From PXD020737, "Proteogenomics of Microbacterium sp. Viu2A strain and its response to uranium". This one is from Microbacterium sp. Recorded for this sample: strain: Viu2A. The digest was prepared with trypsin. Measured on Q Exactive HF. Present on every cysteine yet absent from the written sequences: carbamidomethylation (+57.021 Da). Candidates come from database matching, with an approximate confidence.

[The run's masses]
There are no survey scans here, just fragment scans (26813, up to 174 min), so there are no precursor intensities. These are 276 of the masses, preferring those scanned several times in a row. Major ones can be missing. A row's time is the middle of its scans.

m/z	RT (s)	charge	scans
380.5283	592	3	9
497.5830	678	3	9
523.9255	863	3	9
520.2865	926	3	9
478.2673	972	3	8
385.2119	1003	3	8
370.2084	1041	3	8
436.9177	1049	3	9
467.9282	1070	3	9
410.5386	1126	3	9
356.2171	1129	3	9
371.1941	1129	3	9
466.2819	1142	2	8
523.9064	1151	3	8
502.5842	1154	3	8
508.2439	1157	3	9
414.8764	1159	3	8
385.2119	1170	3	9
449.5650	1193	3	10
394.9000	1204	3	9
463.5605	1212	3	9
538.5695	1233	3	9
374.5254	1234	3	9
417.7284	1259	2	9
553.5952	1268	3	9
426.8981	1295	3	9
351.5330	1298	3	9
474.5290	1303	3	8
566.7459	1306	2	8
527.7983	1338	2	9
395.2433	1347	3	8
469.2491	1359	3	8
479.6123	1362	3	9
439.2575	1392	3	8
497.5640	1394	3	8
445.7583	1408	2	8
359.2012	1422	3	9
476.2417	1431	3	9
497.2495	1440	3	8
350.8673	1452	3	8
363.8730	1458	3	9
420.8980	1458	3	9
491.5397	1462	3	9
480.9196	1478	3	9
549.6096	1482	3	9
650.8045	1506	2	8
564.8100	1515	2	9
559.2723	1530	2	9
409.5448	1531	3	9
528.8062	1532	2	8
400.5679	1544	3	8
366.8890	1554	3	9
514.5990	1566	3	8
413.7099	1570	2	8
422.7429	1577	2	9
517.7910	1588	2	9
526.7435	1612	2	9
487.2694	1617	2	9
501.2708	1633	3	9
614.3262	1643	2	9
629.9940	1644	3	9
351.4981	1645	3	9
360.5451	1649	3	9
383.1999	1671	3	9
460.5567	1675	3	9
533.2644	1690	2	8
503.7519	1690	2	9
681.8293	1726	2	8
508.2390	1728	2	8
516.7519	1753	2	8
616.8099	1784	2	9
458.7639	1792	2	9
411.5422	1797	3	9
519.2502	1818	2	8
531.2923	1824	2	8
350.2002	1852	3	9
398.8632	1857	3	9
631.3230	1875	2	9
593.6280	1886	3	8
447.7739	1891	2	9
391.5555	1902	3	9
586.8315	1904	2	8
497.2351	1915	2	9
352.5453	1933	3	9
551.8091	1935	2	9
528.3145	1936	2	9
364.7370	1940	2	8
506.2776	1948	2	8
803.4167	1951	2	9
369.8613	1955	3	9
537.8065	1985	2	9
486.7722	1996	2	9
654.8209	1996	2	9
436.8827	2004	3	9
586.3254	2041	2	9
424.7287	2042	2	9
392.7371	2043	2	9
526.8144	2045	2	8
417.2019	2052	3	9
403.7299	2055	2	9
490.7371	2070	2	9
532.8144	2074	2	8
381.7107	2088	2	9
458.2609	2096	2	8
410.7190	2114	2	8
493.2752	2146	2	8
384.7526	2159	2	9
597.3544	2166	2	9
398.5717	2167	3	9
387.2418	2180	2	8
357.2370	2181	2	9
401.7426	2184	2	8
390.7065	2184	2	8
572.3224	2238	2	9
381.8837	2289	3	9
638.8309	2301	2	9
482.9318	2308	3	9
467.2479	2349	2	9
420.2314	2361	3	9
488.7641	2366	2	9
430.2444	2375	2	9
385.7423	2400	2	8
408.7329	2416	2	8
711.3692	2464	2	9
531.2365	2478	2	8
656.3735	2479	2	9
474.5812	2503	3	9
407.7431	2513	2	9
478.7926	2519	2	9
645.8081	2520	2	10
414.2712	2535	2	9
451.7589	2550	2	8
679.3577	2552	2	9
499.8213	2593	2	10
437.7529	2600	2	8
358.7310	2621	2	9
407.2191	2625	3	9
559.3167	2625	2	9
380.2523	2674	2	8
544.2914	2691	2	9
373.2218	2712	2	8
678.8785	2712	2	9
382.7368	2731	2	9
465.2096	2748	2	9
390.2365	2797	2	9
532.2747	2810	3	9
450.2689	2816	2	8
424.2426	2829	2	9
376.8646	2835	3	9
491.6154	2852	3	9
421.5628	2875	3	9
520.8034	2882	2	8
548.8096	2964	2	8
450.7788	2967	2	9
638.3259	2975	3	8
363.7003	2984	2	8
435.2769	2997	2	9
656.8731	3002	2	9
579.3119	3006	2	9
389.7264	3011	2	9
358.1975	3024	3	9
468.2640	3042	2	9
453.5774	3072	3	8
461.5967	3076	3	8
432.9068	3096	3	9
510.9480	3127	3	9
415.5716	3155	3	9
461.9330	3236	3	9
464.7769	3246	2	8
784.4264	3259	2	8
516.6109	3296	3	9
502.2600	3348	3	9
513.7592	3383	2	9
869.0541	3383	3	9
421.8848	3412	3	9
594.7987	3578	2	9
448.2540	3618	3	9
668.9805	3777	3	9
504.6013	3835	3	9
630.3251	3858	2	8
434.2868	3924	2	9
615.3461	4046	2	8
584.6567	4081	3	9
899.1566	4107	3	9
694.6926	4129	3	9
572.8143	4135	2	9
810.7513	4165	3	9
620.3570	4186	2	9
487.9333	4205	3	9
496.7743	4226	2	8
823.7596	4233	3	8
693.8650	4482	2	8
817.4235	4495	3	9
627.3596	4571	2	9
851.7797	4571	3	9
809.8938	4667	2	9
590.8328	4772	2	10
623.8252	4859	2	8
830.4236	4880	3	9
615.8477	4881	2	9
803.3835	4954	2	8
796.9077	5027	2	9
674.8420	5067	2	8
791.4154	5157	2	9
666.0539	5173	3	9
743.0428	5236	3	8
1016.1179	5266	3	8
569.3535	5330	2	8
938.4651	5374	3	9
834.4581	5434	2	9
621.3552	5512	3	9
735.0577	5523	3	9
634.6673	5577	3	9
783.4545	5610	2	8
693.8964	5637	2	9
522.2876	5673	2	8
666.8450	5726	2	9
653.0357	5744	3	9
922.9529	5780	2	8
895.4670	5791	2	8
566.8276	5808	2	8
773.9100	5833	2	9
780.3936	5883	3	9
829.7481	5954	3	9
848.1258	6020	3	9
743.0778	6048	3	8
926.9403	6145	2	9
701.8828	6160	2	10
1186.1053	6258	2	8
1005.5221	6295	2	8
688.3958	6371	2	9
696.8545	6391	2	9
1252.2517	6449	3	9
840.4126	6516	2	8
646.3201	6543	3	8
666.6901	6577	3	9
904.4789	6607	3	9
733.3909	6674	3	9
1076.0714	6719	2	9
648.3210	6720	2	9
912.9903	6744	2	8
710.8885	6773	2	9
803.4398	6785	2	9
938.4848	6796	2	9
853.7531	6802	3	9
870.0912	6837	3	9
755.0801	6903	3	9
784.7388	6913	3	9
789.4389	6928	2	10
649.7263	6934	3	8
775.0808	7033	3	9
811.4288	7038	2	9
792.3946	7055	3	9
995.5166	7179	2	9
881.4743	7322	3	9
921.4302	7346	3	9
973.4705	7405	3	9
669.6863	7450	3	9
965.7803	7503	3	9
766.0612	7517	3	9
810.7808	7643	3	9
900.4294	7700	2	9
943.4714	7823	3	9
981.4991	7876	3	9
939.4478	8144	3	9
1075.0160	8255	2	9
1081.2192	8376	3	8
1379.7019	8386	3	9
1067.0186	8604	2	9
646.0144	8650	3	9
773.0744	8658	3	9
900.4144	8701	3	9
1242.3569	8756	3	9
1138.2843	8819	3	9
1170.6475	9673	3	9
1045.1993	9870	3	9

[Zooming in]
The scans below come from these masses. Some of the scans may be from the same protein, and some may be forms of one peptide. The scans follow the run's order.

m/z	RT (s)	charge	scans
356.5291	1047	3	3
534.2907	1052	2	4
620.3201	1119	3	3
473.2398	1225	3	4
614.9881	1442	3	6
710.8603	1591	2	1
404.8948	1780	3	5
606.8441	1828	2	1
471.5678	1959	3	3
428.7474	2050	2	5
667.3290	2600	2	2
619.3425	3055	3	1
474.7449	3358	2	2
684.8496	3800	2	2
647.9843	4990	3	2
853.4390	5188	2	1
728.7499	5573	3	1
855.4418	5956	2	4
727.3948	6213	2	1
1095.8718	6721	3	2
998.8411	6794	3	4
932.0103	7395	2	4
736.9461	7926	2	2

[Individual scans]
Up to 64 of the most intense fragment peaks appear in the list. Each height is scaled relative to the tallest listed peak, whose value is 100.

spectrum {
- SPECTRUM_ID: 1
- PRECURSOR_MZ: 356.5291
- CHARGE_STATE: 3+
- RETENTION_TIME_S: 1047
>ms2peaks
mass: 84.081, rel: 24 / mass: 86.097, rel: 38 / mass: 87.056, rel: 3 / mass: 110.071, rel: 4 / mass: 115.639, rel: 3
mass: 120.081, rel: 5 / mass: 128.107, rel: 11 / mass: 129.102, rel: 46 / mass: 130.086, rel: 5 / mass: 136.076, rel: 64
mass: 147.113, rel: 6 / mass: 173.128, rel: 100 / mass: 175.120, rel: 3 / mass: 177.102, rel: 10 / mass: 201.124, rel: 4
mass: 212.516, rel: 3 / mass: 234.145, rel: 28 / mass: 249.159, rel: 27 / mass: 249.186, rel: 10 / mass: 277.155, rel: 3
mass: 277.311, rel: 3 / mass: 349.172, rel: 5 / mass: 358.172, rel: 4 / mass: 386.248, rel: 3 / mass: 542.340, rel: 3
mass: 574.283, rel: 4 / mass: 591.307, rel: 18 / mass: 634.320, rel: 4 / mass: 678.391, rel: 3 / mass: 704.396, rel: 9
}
Peaks accounted for: 147.113 -> y1, 234.145 -> y2, 349.172 -> y3, 704.396 -> y6, 201.124 -> b2, 591.307 -> b5, 129.102 -> y1-H2O, 130.086 -> y1-NH3, 574.283 -> b5-NH3, 173.128 -> a2, 249.159 -> internal IY-CO, 277.155 -> internal IY, 358.172 -> internal NKD, 84.081 -> immonium K-NH3, 86.097 -> immonium L/I, 87.056 -> immonium N, 136.076 -> immonium Y
Interpretation: SIYLNKDSK
Match confidence: almost certain
Protein: Succinate--CoA ligase [ADP-forming] subunit alpha (sucD, A0AAJ5VD31, Microbacterium maritypicum)

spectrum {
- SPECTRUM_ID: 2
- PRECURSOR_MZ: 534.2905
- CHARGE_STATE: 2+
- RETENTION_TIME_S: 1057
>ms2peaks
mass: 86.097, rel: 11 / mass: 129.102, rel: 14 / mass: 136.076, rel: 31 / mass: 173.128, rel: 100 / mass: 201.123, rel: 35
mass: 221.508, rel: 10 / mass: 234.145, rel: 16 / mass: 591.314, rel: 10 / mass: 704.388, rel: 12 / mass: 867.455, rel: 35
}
Same neutral mass as scan 1, at another charge and at about the same time. Shared peaks include that scan's b2, b5, y2 and y6.
Peaks accounted for: 234.145 -> y2, 704.388 -> y6, 867.455 -> y7, 201.123 -> b2, 591.314 -> b5, 129.102 -> y1-H2O, 173.128 -> a2, 86.097 -> immonium L/I, 136.076 -> immonium Y
Interpretation: SIYLNKDSK
Match confidence: almost certain
Protein: Succinate--CoA ligase [ADP-forming] subunit alpha (sucD, A0AAJ5VD31, Microbacterium maritypicum)

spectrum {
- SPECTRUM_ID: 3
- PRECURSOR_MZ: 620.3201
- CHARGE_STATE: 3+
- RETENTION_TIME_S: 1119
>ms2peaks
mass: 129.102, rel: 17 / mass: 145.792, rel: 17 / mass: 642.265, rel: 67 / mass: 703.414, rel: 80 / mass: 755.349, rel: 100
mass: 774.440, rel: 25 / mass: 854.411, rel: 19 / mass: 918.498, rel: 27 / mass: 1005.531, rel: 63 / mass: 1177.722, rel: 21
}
Peaks accounted for: 703.414 -> y7, 774.440 -> y8, 918.498 -> y10, 1005.531 -> y11, 642.265 -> b7, 755.349 -> b8, 854.411 -> b9, 129.102 -> y1-H2O
Interpretation: TM[Oxidation]GHAGAIVSGSAGTAQAKK
Match confidence: highly likely
Protein: Succinate--CoA ligase [ADP-forming] subunit alpha (sucD, A0AAJ5VD31, Microbacterium maritypicum)

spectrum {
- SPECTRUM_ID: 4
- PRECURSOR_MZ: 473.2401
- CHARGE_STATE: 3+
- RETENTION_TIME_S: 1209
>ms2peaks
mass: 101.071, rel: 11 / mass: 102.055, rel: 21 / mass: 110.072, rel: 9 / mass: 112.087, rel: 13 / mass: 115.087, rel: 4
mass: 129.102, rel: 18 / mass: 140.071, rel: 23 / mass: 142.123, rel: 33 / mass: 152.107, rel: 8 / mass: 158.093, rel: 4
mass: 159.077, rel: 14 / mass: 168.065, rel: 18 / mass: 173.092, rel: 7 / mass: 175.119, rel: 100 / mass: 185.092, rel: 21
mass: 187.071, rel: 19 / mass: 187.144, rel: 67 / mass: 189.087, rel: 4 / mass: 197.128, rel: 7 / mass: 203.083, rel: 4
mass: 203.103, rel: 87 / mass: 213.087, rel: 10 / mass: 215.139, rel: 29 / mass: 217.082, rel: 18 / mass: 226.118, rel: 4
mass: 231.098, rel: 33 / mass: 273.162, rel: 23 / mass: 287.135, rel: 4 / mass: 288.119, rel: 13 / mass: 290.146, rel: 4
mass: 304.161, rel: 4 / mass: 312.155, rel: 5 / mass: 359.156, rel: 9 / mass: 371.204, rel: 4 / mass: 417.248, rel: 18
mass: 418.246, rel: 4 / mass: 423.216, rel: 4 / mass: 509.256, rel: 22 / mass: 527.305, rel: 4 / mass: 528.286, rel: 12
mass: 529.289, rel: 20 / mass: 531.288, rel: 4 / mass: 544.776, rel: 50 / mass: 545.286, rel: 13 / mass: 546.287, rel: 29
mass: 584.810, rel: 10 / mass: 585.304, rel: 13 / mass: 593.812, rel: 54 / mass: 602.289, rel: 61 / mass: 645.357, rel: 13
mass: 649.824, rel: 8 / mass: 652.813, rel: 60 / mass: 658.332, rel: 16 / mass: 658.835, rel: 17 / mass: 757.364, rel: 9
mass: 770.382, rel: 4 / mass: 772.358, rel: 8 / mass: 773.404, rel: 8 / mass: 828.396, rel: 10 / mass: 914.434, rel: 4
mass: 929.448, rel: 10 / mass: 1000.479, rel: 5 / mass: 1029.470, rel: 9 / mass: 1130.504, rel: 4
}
Peaks accounted for: 175.119 -> y1, 290.146 -> y2, 273.162 -> y4^2, 423.216 -> y7^2, 509.256 -> y9^2, 544.776 -> y10^2, 602.289 -> y11^2, 652.813 -> y12^2, 215.139 -> b2, 158.093 -> y1-NH3, 527.305 -> y4-H2O, 528.286 -> y4-NH3, 757.364 -> y6-NH3, 828.396 -> y7-NH3, 929.448 -> y8-NH3, 1000.479 -> y9-NH3, 197.128 -> b2-H2O, 312.155 -> b3-H2O, 187.144 -> a2, 159.077 -> internal DA-CO, 173.092 -> internal AT, 187.071 -> internal DA, 189.087 -> internal TD-CO, 217.082 -> internal TD, 287.135 -> internal TAN, 288.119 -> internal TDA, 359.156 -> internal TDAA, 371.204 -> internal DVR, 112.087 -> immonium R-NH3
Interpretation: ITDAATANDVRDR
Match confidence: almost certain
Protein: Glucose-6-phosphate dehydrogenase assembly protein OpcA (NMQ05_08020, A0ACD4BA87, Microbacterium maritypicum)
Probable second peptide in the scan: TEEQRQVEIER [z=3] - 231.098 -> b2, 304.161 -> y2, 417.248 -> y3, 546.287 -> y4, 645.357 -> y5, 772.358 -> b6

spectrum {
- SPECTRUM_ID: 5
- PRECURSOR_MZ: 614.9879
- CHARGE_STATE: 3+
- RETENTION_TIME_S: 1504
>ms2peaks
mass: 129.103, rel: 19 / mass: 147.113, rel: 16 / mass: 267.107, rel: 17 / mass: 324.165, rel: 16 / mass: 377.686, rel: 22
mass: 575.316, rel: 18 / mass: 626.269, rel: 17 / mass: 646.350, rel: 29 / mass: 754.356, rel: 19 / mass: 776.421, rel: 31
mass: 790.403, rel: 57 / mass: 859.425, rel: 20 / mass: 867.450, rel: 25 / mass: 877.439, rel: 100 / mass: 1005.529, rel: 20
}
Peaks accounted for: 147.113 -> y1, 575.316 -> y6, 646.350 -> y7, 790.403 -> y9, 877.439 -> y10, 377.686 -> b8^2, 867.450 -> b9, 129.103 -> y1-H2O, 859.425 -> y10-H2O
Interpretation: KTMGHAGAIVSGSAGTAQAK
Match confidence: highly likely
Protein: Succinate--CoA ligase [ADP-forming] subunit alpha (sucD, A0AAJ5VD31, Microbacterium maritypicum)

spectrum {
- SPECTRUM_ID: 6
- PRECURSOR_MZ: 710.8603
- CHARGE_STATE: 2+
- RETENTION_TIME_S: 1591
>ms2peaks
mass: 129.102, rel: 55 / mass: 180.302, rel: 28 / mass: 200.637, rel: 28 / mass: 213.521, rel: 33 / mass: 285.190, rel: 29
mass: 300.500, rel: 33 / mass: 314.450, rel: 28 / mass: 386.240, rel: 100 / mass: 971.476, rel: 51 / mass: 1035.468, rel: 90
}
Peaks accounted for: 1035.468 -> y9, 285.190 -> b3, 386.240 -> b4, 971.476 -> y9-CH4SO, 129.102 -> a2
Interpretation: VGKTPSETADLM[Oxidation]R
Match confidence: about even
Protein: Succinate--CoA ligase [ADP-forming] subunit alpha (sucD, A0AAJ5VD31, Microbacterium maritypicum), if the peptide is right

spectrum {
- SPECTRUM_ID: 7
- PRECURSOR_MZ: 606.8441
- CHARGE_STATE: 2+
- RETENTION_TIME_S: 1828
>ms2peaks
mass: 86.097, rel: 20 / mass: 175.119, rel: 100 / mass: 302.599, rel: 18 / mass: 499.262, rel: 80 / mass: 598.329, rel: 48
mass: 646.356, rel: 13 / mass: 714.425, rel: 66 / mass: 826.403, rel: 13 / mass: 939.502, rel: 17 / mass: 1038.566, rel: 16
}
Peaks accounted for: 175.119 -> y1, 714.425 -> y7, 499.262 -> b4, 939.502 -> b9, 1038.566 -> b10, 598.329 -> p-NH3^2, 86.097 -> immonium L/I
Interpretation: RINDQAGALVR
Match confidence: highly likely
Protein: 2-oxoisovalerate dehydrogenase subunit alpha (MLI01_12640, A0A4Y4B6F8, Microbacterium maritypicum)

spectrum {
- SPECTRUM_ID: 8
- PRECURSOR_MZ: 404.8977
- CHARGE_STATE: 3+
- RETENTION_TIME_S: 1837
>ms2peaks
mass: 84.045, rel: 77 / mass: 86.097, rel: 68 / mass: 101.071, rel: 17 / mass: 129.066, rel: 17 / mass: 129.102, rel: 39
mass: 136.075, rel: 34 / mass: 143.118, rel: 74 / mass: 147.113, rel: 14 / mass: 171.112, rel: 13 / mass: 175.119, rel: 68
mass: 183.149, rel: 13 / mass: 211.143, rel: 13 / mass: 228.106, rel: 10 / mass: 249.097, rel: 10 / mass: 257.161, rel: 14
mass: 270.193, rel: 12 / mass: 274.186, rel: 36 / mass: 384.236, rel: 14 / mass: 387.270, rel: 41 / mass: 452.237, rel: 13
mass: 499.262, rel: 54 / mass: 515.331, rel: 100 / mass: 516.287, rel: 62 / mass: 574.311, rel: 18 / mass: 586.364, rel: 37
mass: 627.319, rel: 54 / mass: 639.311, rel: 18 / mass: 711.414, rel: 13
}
Peaks accounted for: 175.119 -> y1, 274.186 -> y2, 387.270 -> y3, 515.331 -> y5, 586.364 -> y6, 270.193 -> b2, 384.236 -> b3, 499.262 -> b4, 627.319 -> b5, 257.161 -> y2-NH3, 129.066 -> internal AG, 84.045 -> immonium Q-NH3, 86.097 -> immonium L/I, 101.071 -> immonium Q
Interpretation: RINDQAGALVR
Match confidence: almost certain
Protein: 2-oxoisovalerate dehydrogenase subunit alpha (MLI01_12640, A0A4Y4B6F8, Microbacterium maritypicum)

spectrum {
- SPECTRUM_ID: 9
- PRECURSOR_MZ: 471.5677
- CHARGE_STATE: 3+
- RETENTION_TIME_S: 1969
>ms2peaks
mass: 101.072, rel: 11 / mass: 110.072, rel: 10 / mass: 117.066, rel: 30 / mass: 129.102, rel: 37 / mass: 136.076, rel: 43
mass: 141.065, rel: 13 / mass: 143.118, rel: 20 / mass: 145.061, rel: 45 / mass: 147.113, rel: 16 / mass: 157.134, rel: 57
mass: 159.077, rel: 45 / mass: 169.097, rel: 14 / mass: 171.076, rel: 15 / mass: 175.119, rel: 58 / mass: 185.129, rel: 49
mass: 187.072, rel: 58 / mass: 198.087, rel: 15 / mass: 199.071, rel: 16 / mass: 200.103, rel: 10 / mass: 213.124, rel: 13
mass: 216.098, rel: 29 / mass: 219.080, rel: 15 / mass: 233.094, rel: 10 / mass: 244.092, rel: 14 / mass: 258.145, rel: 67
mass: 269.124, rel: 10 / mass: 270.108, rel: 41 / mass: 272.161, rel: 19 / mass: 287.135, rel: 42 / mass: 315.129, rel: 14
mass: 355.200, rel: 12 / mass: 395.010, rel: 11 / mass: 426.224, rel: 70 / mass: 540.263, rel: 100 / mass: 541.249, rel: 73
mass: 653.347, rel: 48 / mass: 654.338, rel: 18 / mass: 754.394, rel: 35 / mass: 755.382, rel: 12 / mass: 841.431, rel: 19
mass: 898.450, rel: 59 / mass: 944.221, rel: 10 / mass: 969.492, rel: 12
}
Peaks accounted for: 175.119 -> y1, 426.224 -> y4, 540.263 -> y5, 653.347 -> y6, 754.394 -> y7, 841.431 -> y8, 898.450 -> y9, 969.492 -> y10, 145.061 -> b2, 258.145 -> b3, 117.066 -> a2, 157.134 -> internal LA-CO, 159.077 -> internal AD-CO, 185.129 -> internal LA, 187.072 -> internal AD, 198.087 -> internal AGS-H2O, 216.098 -> internal AGS, 244.092 -> internal DAG, 315.129 -> internal ADAG, 110.072 -> immonium H
Interpretation: SGLADAGSTLNGGHR
Match confidence: almost certain
Protein: 2-oxoisovalerate dehydrogenase subunit alpha (MLI01_12640, A0A4Y4B6F8, Microbacterium maritypicum)

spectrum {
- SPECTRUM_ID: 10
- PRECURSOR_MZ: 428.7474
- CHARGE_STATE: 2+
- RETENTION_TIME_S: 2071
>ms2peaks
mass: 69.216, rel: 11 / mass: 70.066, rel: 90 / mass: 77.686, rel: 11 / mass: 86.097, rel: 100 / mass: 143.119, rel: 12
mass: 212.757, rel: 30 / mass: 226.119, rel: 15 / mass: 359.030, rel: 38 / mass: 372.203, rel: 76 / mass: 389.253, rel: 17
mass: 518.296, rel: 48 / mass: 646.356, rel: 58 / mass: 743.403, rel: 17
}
Peaks accounted for: 389.253 -> y3, 518.296 -> y4, 646.356 -> y5, 743.403 -> y6, 226.119 -> internal PQ, 70.066 -> immonium P, 86.097 -> immonium L/I
Interpretation: LPQELTR
Match confidence: almost certain
Protein: Universal stress protein (NMQ05_14305, A0ACD4B3Q7, Microbacterium maritypicum)

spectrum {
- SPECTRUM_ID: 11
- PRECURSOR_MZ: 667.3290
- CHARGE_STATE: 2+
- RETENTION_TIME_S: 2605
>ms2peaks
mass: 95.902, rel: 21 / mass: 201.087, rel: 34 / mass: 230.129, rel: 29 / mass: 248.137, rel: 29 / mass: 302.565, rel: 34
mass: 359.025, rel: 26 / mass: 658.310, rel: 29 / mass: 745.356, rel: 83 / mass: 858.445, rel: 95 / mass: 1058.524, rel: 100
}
Peaks accounted for: 745.356 -> y7, 858.445 -> y8, 1058.524 -> y10, 248.137 -> a2, 658.310 -> p-H2O^2, 201.087 -> internal AE
Interpretation: QFAELNANSPSR
Match confidence: highly likely
Protein: DUF11 domain-containing protein (F6W70_02425, A0AAD3X4N1, Microbacterium maritypicum)

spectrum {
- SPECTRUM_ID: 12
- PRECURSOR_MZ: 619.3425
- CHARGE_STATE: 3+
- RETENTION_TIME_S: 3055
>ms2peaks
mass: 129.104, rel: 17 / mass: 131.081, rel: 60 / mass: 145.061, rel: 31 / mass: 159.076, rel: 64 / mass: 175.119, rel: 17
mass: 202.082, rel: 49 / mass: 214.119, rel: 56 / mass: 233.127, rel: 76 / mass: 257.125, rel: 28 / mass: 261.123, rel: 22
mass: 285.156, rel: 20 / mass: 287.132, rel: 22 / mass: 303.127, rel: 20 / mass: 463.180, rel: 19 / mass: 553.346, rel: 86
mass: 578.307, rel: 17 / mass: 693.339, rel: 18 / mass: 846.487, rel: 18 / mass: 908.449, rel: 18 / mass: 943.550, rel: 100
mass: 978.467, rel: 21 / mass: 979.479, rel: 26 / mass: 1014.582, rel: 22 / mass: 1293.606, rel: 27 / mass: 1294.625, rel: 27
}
Peaks accounted for: 175.119 -> y1, 553.346 -> y5, 846.487 -> y8, 943.550 -> y9, 1014.582 -> y10, 159.076 -> b2, 131.081 -> a2, 214.119 -> internal GGV, 257.125 -> internal GQA, 285.156 -> internal GGVA
Interpretation: SATGQAIGGVAPVGHPAPLR
Match confidence: highly likely
Protein: YbaK/EbsC family protein (F6W70_07125, A0AAD4A034, Microbacterium maritypicum)
Probable second peptide in the scan: SGGTPYSDLADVDTDKSK [z=3] - 145.061 -> b2, 202.082 -> b3, 303.127 -> b4, 693.339 -> y6, 978.467 -> y9

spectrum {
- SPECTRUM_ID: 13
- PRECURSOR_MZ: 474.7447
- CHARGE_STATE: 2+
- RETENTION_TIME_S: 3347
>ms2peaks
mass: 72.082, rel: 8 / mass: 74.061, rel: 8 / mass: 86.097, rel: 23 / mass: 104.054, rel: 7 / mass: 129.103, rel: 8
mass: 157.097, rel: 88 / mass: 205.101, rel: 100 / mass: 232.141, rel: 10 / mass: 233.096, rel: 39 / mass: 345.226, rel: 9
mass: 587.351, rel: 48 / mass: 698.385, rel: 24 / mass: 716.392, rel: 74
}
Peaks accounted for: 716.392 -> y6, 233.096 -> b2, 698.385 -> y6-H2O, 205.101 -> a2, 72.082 -> immonium V, 74.061 -> immonium T, 86.097 -> immonium L/I, 104.054 -> immonium M
Interpretation: MTVELAER
Match confidence: about even
Protein: Iron-sulfur cluster carrier protein (RSA3_04805, A0A147FA07, Microbacterium testaceum), if the peptide is right

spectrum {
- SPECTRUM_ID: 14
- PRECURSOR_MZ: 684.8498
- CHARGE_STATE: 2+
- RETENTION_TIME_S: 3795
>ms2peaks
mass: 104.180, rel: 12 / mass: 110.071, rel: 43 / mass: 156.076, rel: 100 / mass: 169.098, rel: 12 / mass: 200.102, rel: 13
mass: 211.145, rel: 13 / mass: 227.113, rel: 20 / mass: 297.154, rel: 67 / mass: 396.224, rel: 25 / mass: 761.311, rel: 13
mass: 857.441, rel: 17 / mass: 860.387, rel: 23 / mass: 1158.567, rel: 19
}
Peaks accounted for: 156.076 -> y1, 227.113 -> y2, 761.311 -> y7, 860.387 -> y8, 1158.567 -> y11, 211.145 -> b2, 169.098 -> internal PA, 200.102 -> internal AQ, 297.154 -> internal PAQ, 396.224 -> internal PAQV, 110.071 -> immonium H
Interpretation: IPAQVVDAYNAAH
Match confidence: highly likely
Protein: Lsr2 family protein (F6W70_04125, A0AAD3ZZ37, Microbacterium maritypicum)

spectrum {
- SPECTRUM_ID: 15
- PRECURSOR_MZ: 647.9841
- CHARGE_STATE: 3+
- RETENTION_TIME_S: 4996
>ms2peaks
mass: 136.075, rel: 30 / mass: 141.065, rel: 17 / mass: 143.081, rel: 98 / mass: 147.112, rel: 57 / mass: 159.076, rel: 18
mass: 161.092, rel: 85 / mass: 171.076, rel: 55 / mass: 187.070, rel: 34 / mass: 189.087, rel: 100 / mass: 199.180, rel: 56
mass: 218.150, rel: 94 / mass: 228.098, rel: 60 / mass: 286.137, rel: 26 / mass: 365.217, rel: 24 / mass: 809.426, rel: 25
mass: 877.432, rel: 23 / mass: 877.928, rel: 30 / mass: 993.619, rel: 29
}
Peaks accounted for: 147.112 -> y1, 218.150 -> y2, 365.217 -> y3, 877.432 -> y16^2, 189.087 -> b2, 171.076 -> b2-H2O, 228.098 -> b3-H2O, 161.092 -> a2, 141.065 -> internal TG-H2O, 159.076 -> internal TG, 187.070 -> internal GE, 286.137 -> internal GEV, 877.928 -> y16^2+i
Interpretation: STGEVMGIDRDFPTAFAK
Match confidence: less likely
Runners-up: STGEVMGLDRDFPTAFAK (less likely)
Protein: Carbamoyl phosphate synthase large chain (carB, A0AAJ5VEA5, Microbacterium maritypicum), if the peptide is right

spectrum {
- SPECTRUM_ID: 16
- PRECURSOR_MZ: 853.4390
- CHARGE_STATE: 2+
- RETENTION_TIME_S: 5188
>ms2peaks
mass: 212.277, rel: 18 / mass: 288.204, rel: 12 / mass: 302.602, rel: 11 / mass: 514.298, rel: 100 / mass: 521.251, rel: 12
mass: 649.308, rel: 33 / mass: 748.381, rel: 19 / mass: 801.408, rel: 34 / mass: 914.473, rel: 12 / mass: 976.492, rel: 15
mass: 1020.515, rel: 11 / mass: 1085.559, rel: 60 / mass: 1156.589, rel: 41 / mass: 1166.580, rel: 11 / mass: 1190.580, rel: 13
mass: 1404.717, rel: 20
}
Peaks accounted for: 288.204 -> y2, 514.298 -> y4, 801.408 -> y7, 1085.559 -> y10, 1156.589 -> y11, 1404.717 -> y13
Interpretation: STITFAGNLTADPELR
Match confidence: highly likely
Protein: Single-stranded DNA-binding protein (ssb, A0A4Y4BB15, Microbacterium maritypicum)
Probable second peptide in the scan: IQVEHTVTEEVTDVDLVQSQMR [z=3] - 521.251 -> y4, 649.308 -> y5, 748.381 -> y6, 976.492 -> y8, 1190.580 -> y10

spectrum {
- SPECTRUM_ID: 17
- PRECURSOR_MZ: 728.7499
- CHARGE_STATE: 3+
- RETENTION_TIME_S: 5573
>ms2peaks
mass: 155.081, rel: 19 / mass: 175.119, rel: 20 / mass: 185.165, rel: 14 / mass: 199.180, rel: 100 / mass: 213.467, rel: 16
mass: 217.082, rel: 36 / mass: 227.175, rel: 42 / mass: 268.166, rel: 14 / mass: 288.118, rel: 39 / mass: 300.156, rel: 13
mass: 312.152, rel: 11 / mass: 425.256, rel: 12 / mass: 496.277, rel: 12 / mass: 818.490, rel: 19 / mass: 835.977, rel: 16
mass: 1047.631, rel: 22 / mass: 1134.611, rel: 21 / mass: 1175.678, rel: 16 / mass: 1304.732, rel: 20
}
Peaks accounted for: 175.119 -> y1, 818.490 -> y7, 1047.631 -> y9, 1175.678 -> y10, 1304.732 -> y11, 835.977 -> y15^2, 227.175 -> b2, 496.277 -> b5-H2O, 199.180 -> a2, 155.081 -> internal PG, 217.082 -> internal SE, 268.166 -> internal PGL, 288.118 -> internal SEA
Interpretation: LLSEAPGLVEQTKFNVLVAR
Match confidence: highly likely
Protein: Leucine--tRNA ligase (leuS, A0A4Y4B777, Microbacterium maritypicum)

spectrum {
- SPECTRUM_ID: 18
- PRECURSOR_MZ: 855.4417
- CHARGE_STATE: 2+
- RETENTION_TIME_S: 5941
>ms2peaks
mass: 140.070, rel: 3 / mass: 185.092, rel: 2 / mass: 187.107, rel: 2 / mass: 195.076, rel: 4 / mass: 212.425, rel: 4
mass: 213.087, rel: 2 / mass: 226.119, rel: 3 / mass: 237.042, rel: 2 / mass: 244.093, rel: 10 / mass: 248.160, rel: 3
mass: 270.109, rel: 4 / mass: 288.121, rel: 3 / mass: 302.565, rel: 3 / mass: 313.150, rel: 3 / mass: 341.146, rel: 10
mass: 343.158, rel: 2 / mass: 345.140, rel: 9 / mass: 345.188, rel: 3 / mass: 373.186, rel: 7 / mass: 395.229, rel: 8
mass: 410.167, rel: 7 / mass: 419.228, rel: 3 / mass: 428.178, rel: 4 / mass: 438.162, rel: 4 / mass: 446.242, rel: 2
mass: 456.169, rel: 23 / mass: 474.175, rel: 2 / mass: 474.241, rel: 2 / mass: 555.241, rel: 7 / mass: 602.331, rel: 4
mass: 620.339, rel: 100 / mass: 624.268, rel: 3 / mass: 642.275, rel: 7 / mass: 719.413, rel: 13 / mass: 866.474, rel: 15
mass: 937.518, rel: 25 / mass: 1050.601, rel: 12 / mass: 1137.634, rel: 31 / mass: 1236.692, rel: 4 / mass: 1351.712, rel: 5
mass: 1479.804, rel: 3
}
Peaks accounted for: 248.160 -> y2, 395.229 -> y3, 620.339 -> y6, 719.413 -> y7, 866.474 -> y8, 937.518 -> y9, 1050.601 -> y10, 1137.634 -> y11, 1236.692 -> y12, 1351.712 -> y13, 1479.804 -> y15, 288.121 -> b3, 474.175 -> b5, 602.331 -> y6-H2O, 213.087 -> b2-H2O, 270.109 -> b3-H2O, 341.146 -> b4-H2O, 456.169 -> b5-H2O, 555.241 -> b6-H2O, 642.275 -> b7-H2O, 187.107 -> internal VS, 226.119 -> internal PGA, 244.093 -> internal GAD, 345.140 -> internal TGAD, 373.186 -> internal PGAF, 419.228 -> internal SIAF
Interpretation: ETGADVSIAFVPGAFTK
Match confidence: almost certain
Protein: Succinate--CoA ligase [ADP-forming] subunit alpha (sucD, A0AAJ5VD31, Microbacterium maritypicum)

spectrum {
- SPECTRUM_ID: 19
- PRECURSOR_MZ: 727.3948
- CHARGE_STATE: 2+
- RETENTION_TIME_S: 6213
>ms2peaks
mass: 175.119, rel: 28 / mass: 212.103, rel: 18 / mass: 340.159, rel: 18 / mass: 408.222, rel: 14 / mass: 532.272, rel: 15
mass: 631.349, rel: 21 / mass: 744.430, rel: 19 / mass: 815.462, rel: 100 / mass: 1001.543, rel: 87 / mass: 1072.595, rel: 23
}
Peaks accounted for: 175.119 -> y1, 532.272 -> y4, 631.349 -> y5, 744.430 -> y6, 815.462 -> y7, 1001.543 -> y8, 1072.595 -> y9, 212.103 -> internal PN
Interpretation: IGPNAWALVIEDR
Match confidence: almost certain
Protein: Uncharacterized protein (MLI01_10680, A0A4Y4B8G5, Microbacterium maritypicum)

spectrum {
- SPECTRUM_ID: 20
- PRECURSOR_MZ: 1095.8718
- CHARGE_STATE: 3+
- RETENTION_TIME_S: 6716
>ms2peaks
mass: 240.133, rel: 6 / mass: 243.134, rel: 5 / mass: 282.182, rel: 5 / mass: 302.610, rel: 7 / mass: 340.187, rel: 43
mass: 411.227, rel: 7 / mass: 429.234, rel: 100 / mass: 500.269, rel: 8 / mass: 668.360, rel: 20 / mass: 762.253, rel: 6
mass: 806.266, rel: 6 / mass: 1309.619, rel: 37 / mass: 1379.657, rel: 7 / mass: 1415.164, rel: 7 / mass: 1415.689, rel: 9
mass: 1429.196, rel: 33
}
Peaks accounted for: 429.234 -> y4, 500.269 -> y5, 668.360 -> y7, 1379.657 -> y25^2, 1309.619 -> b23^2, 1429.196 -> b26^2, 411.227 -> y4-H2O, 240.133 -> internal PAA, 243.134 -> internal EL, 282.182 -> internal API, 340.187 -> internal PEL
Interpretation: IVEEGGPELADRLENEGYDRFLDPAAPIEA
Match confidence: about even
Protein: ABC transporter ATP-binding protein (sufC, A0A4Y4BCS2, Microbacterium maritypicum), if the peptide is right

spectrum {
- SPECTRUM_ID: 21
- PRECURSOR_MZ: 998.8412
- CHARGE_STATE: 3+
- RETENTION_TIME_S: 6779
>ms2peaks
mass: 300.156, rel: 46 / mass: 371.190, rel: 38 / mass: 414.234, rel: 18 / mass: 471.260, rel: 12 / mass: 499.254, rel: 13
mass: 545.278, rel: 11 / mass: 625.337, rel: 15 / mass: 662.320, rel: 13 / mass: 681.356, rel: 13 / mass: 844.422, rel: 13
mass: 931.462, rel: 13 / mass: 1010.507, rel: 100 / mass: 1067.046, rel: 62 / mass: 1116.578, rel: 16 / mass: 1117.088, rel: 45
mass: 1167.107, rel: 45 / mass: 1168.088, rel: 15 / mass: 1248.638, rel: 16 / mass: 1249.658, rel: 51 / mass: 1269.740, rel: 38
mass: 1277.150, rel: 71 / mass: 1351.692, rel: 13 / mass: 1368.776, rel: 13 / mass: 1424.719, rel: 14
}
Peaks accounted for: 1249.658 -> y10, 625.337 -> y10^2, 931.462 -> y16^2, 1010.507 -> y18^2, 1067.046 -> y19^2, 1116.578 -> y20^2, 1167.107 -> y21^2, 1248.638 -> y22^2, 1277.150 -> y23^2, 300.156 -> b3, 371.190 -> b4, 499.254 -> b6, 662.320 -> b7, 844.422 -> b9-H2O, 471.260 -> a6
Interpretation: GIEAAGYTVLGTSPEAIDLAEERELFSR
Match confidence: highly likely
Protein: Carbamoyl phosphate synthase large chain (carB, A0AAJ5VEA5, Microbacterium maritypicum)

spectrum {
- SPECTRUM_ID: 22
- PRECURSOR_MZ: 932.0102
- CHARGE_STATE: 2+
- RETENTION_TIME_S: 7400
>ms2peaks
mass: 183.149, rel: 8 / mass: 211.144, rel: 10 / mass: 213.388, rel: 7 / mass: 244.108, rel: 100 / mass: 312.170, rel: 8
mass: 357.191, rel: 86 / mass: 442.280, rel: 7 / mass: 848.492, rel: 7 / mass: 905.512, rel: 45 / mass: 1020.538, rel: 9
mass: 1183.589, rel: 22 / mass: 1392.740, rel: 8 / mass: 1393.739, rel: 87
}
Peaks accounted for: 848.492 -> y7, 905.512 -> y8, 1392.740 -> y12, 244.108 -> b2, 357.191 -> b3, 183.149 -> internal IP-CO, 211.144 -> internal IP, 1393.739 -> y12+i
Interpretation: WGLIPLYNGPQIYTVK via the M+1 peak
Match confidence: about even
Runners-up: WGIVLRSAGFCRLATR (less likely)
Protein: ABC transporter family substrate-binding protein (F6W70_09620, A0AAD4A024, Microbacterium maritypicum), if the peptide is right

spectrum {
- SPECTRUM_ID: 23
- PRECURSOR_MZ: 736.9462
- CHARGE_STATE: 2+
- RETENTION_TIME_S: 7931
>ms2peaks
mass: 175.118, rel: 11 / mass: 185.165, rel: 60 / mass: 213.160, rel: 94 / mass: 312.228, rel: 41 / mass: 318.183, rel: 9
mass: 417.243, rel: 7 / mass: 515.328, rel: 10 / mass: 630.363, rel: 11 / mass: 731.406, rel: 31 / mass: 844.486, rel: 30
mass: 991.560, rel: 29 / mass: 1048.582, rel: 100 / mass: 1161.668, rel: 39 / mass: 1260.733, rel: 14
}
Peaks accounted for: 175.118 -> y1, 515.328 -> y4, 630.363 -> y5, 731.406 -> y6, 844.486 -> y7, 991.560 -> y8, 1048.582 -> y9, 1161.668 -> y10, 1260.733 -> y11, 213.160 -> b2, 312.228 -> b3, 185.165 -> a2, 318.183 -> internal LGF
Interpretation: LVVLGFLTDIVQR
Match confidence: almost certain
Protein: Fe-S cluster assembly protein SufD (sufD, A0A4Y4B7K7, Microbacterium maritypicum)

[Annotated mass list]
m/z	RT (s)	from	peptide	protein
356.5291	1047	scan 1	SIYLNKDSK	sucD
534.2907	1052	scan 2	SIYLNKDSK	sucD
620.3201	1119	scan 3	TM[Oxidation]GHAGAIVSGSAGTAQAKK	sucD
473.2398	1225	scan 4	ITDAATANDVRDR	Glucose-6-phosphate dehydrogenase assembly protein OpcA (A0ACD4BA87)
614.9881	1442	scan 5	KTMGHAGAIVSGSAGTAQAK	sucD
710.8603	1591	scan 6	VGKTPSETADLM[Oxidation]R (uncertain)	sucD, if the peptide is right
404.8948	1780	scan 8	RINDQAGALVR	2-oxoisovalerate dehydrogenase subunit alpha (A0A4Y4B6F8)
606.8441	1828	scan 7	RINDQAGALVR	2-oxoisovalerate dehydrogenase subunit alpha (A0A4Y4B6F8)
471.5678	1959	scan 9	SGLADAGSTLNGGHR	2-oxoisovalerate dehydrogenase subunit alpha (A0A4Y4B6F8)
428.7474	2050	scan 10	LPQELTR	Universal stress protein (A0ACD4B3Q7)
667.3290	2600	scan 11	QFAELNANSPSR	DUF11 domain-containing protein (A0AAD3X4N1)
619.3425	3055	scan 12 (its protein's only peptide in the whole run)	SATGQAIGGVAPVGHPAPLR	YbaK/EbsC family protein (A0AAD4A034) (rests on one peptide)
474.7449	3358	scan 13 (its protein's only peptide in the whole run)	MTVELAER (uncertain)	Iron-sulfur cluster carrier protein (A0A147FA07), if the peptide is right (rests on one peptide)
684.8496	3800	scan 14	IPAQVVDAYNAAH	Lsr2 family protein (A0AAD3ZZ37)
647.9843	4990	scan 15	STGEVMGIDRDFPTAFAK (only a guess)	carB, if the peptide is right
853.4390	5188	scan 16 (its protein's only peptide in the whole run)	STITFAGNLTADPELR	ssb (rests on one peptide)
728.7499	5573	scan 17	LLSEAPGLVEQTKFNVLVAR	leuS
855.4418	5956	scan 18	ETGADVSIAFVPGAFTK	sucD
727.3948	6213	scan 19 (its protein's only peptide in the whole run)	IGPNAWALVIEDR	Uncharacterized protein (A0A4Y4B8G5) (rests on one peptide)
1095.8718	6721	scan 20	IVEEGGPELADRLENEGYDRFLDPAAPIEA (uncertain)	sufC, if the peptide is right
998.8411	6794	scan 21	GIEAAGYTVLGTSPEAIDLAEERELFSR	carB
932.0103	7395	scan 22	WGLIPLYNGPQIYTVK via the M+1 peak (only a guess)	ABC transporter family substrate-binding protein (A0AAD4A024), if the peptide is right
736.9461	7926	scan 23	LVVLGFLTDIVQR	sufD

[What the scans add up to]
- Scans 1, 2, 3, 5 and 18: 4 peptides of Succinate--CoA ligase [ADP-forming] subunit alpha (sucD, A0AAJ5VD31, Microbacterium maritypicum). These scans cover residues 2-10, 72-88 and 252-272 of its 300 residues. Scan 6 may belong here too.
- Scans 7, 8 and 9: 2 peptides of 2-oxoisovalerate dehydrogenase subunit alpha (MLI01_12640, A0A4Y4B6F8, Microbacterium maritypicum). These scans cover residues 48-58 and 358-372 of its 372 residues.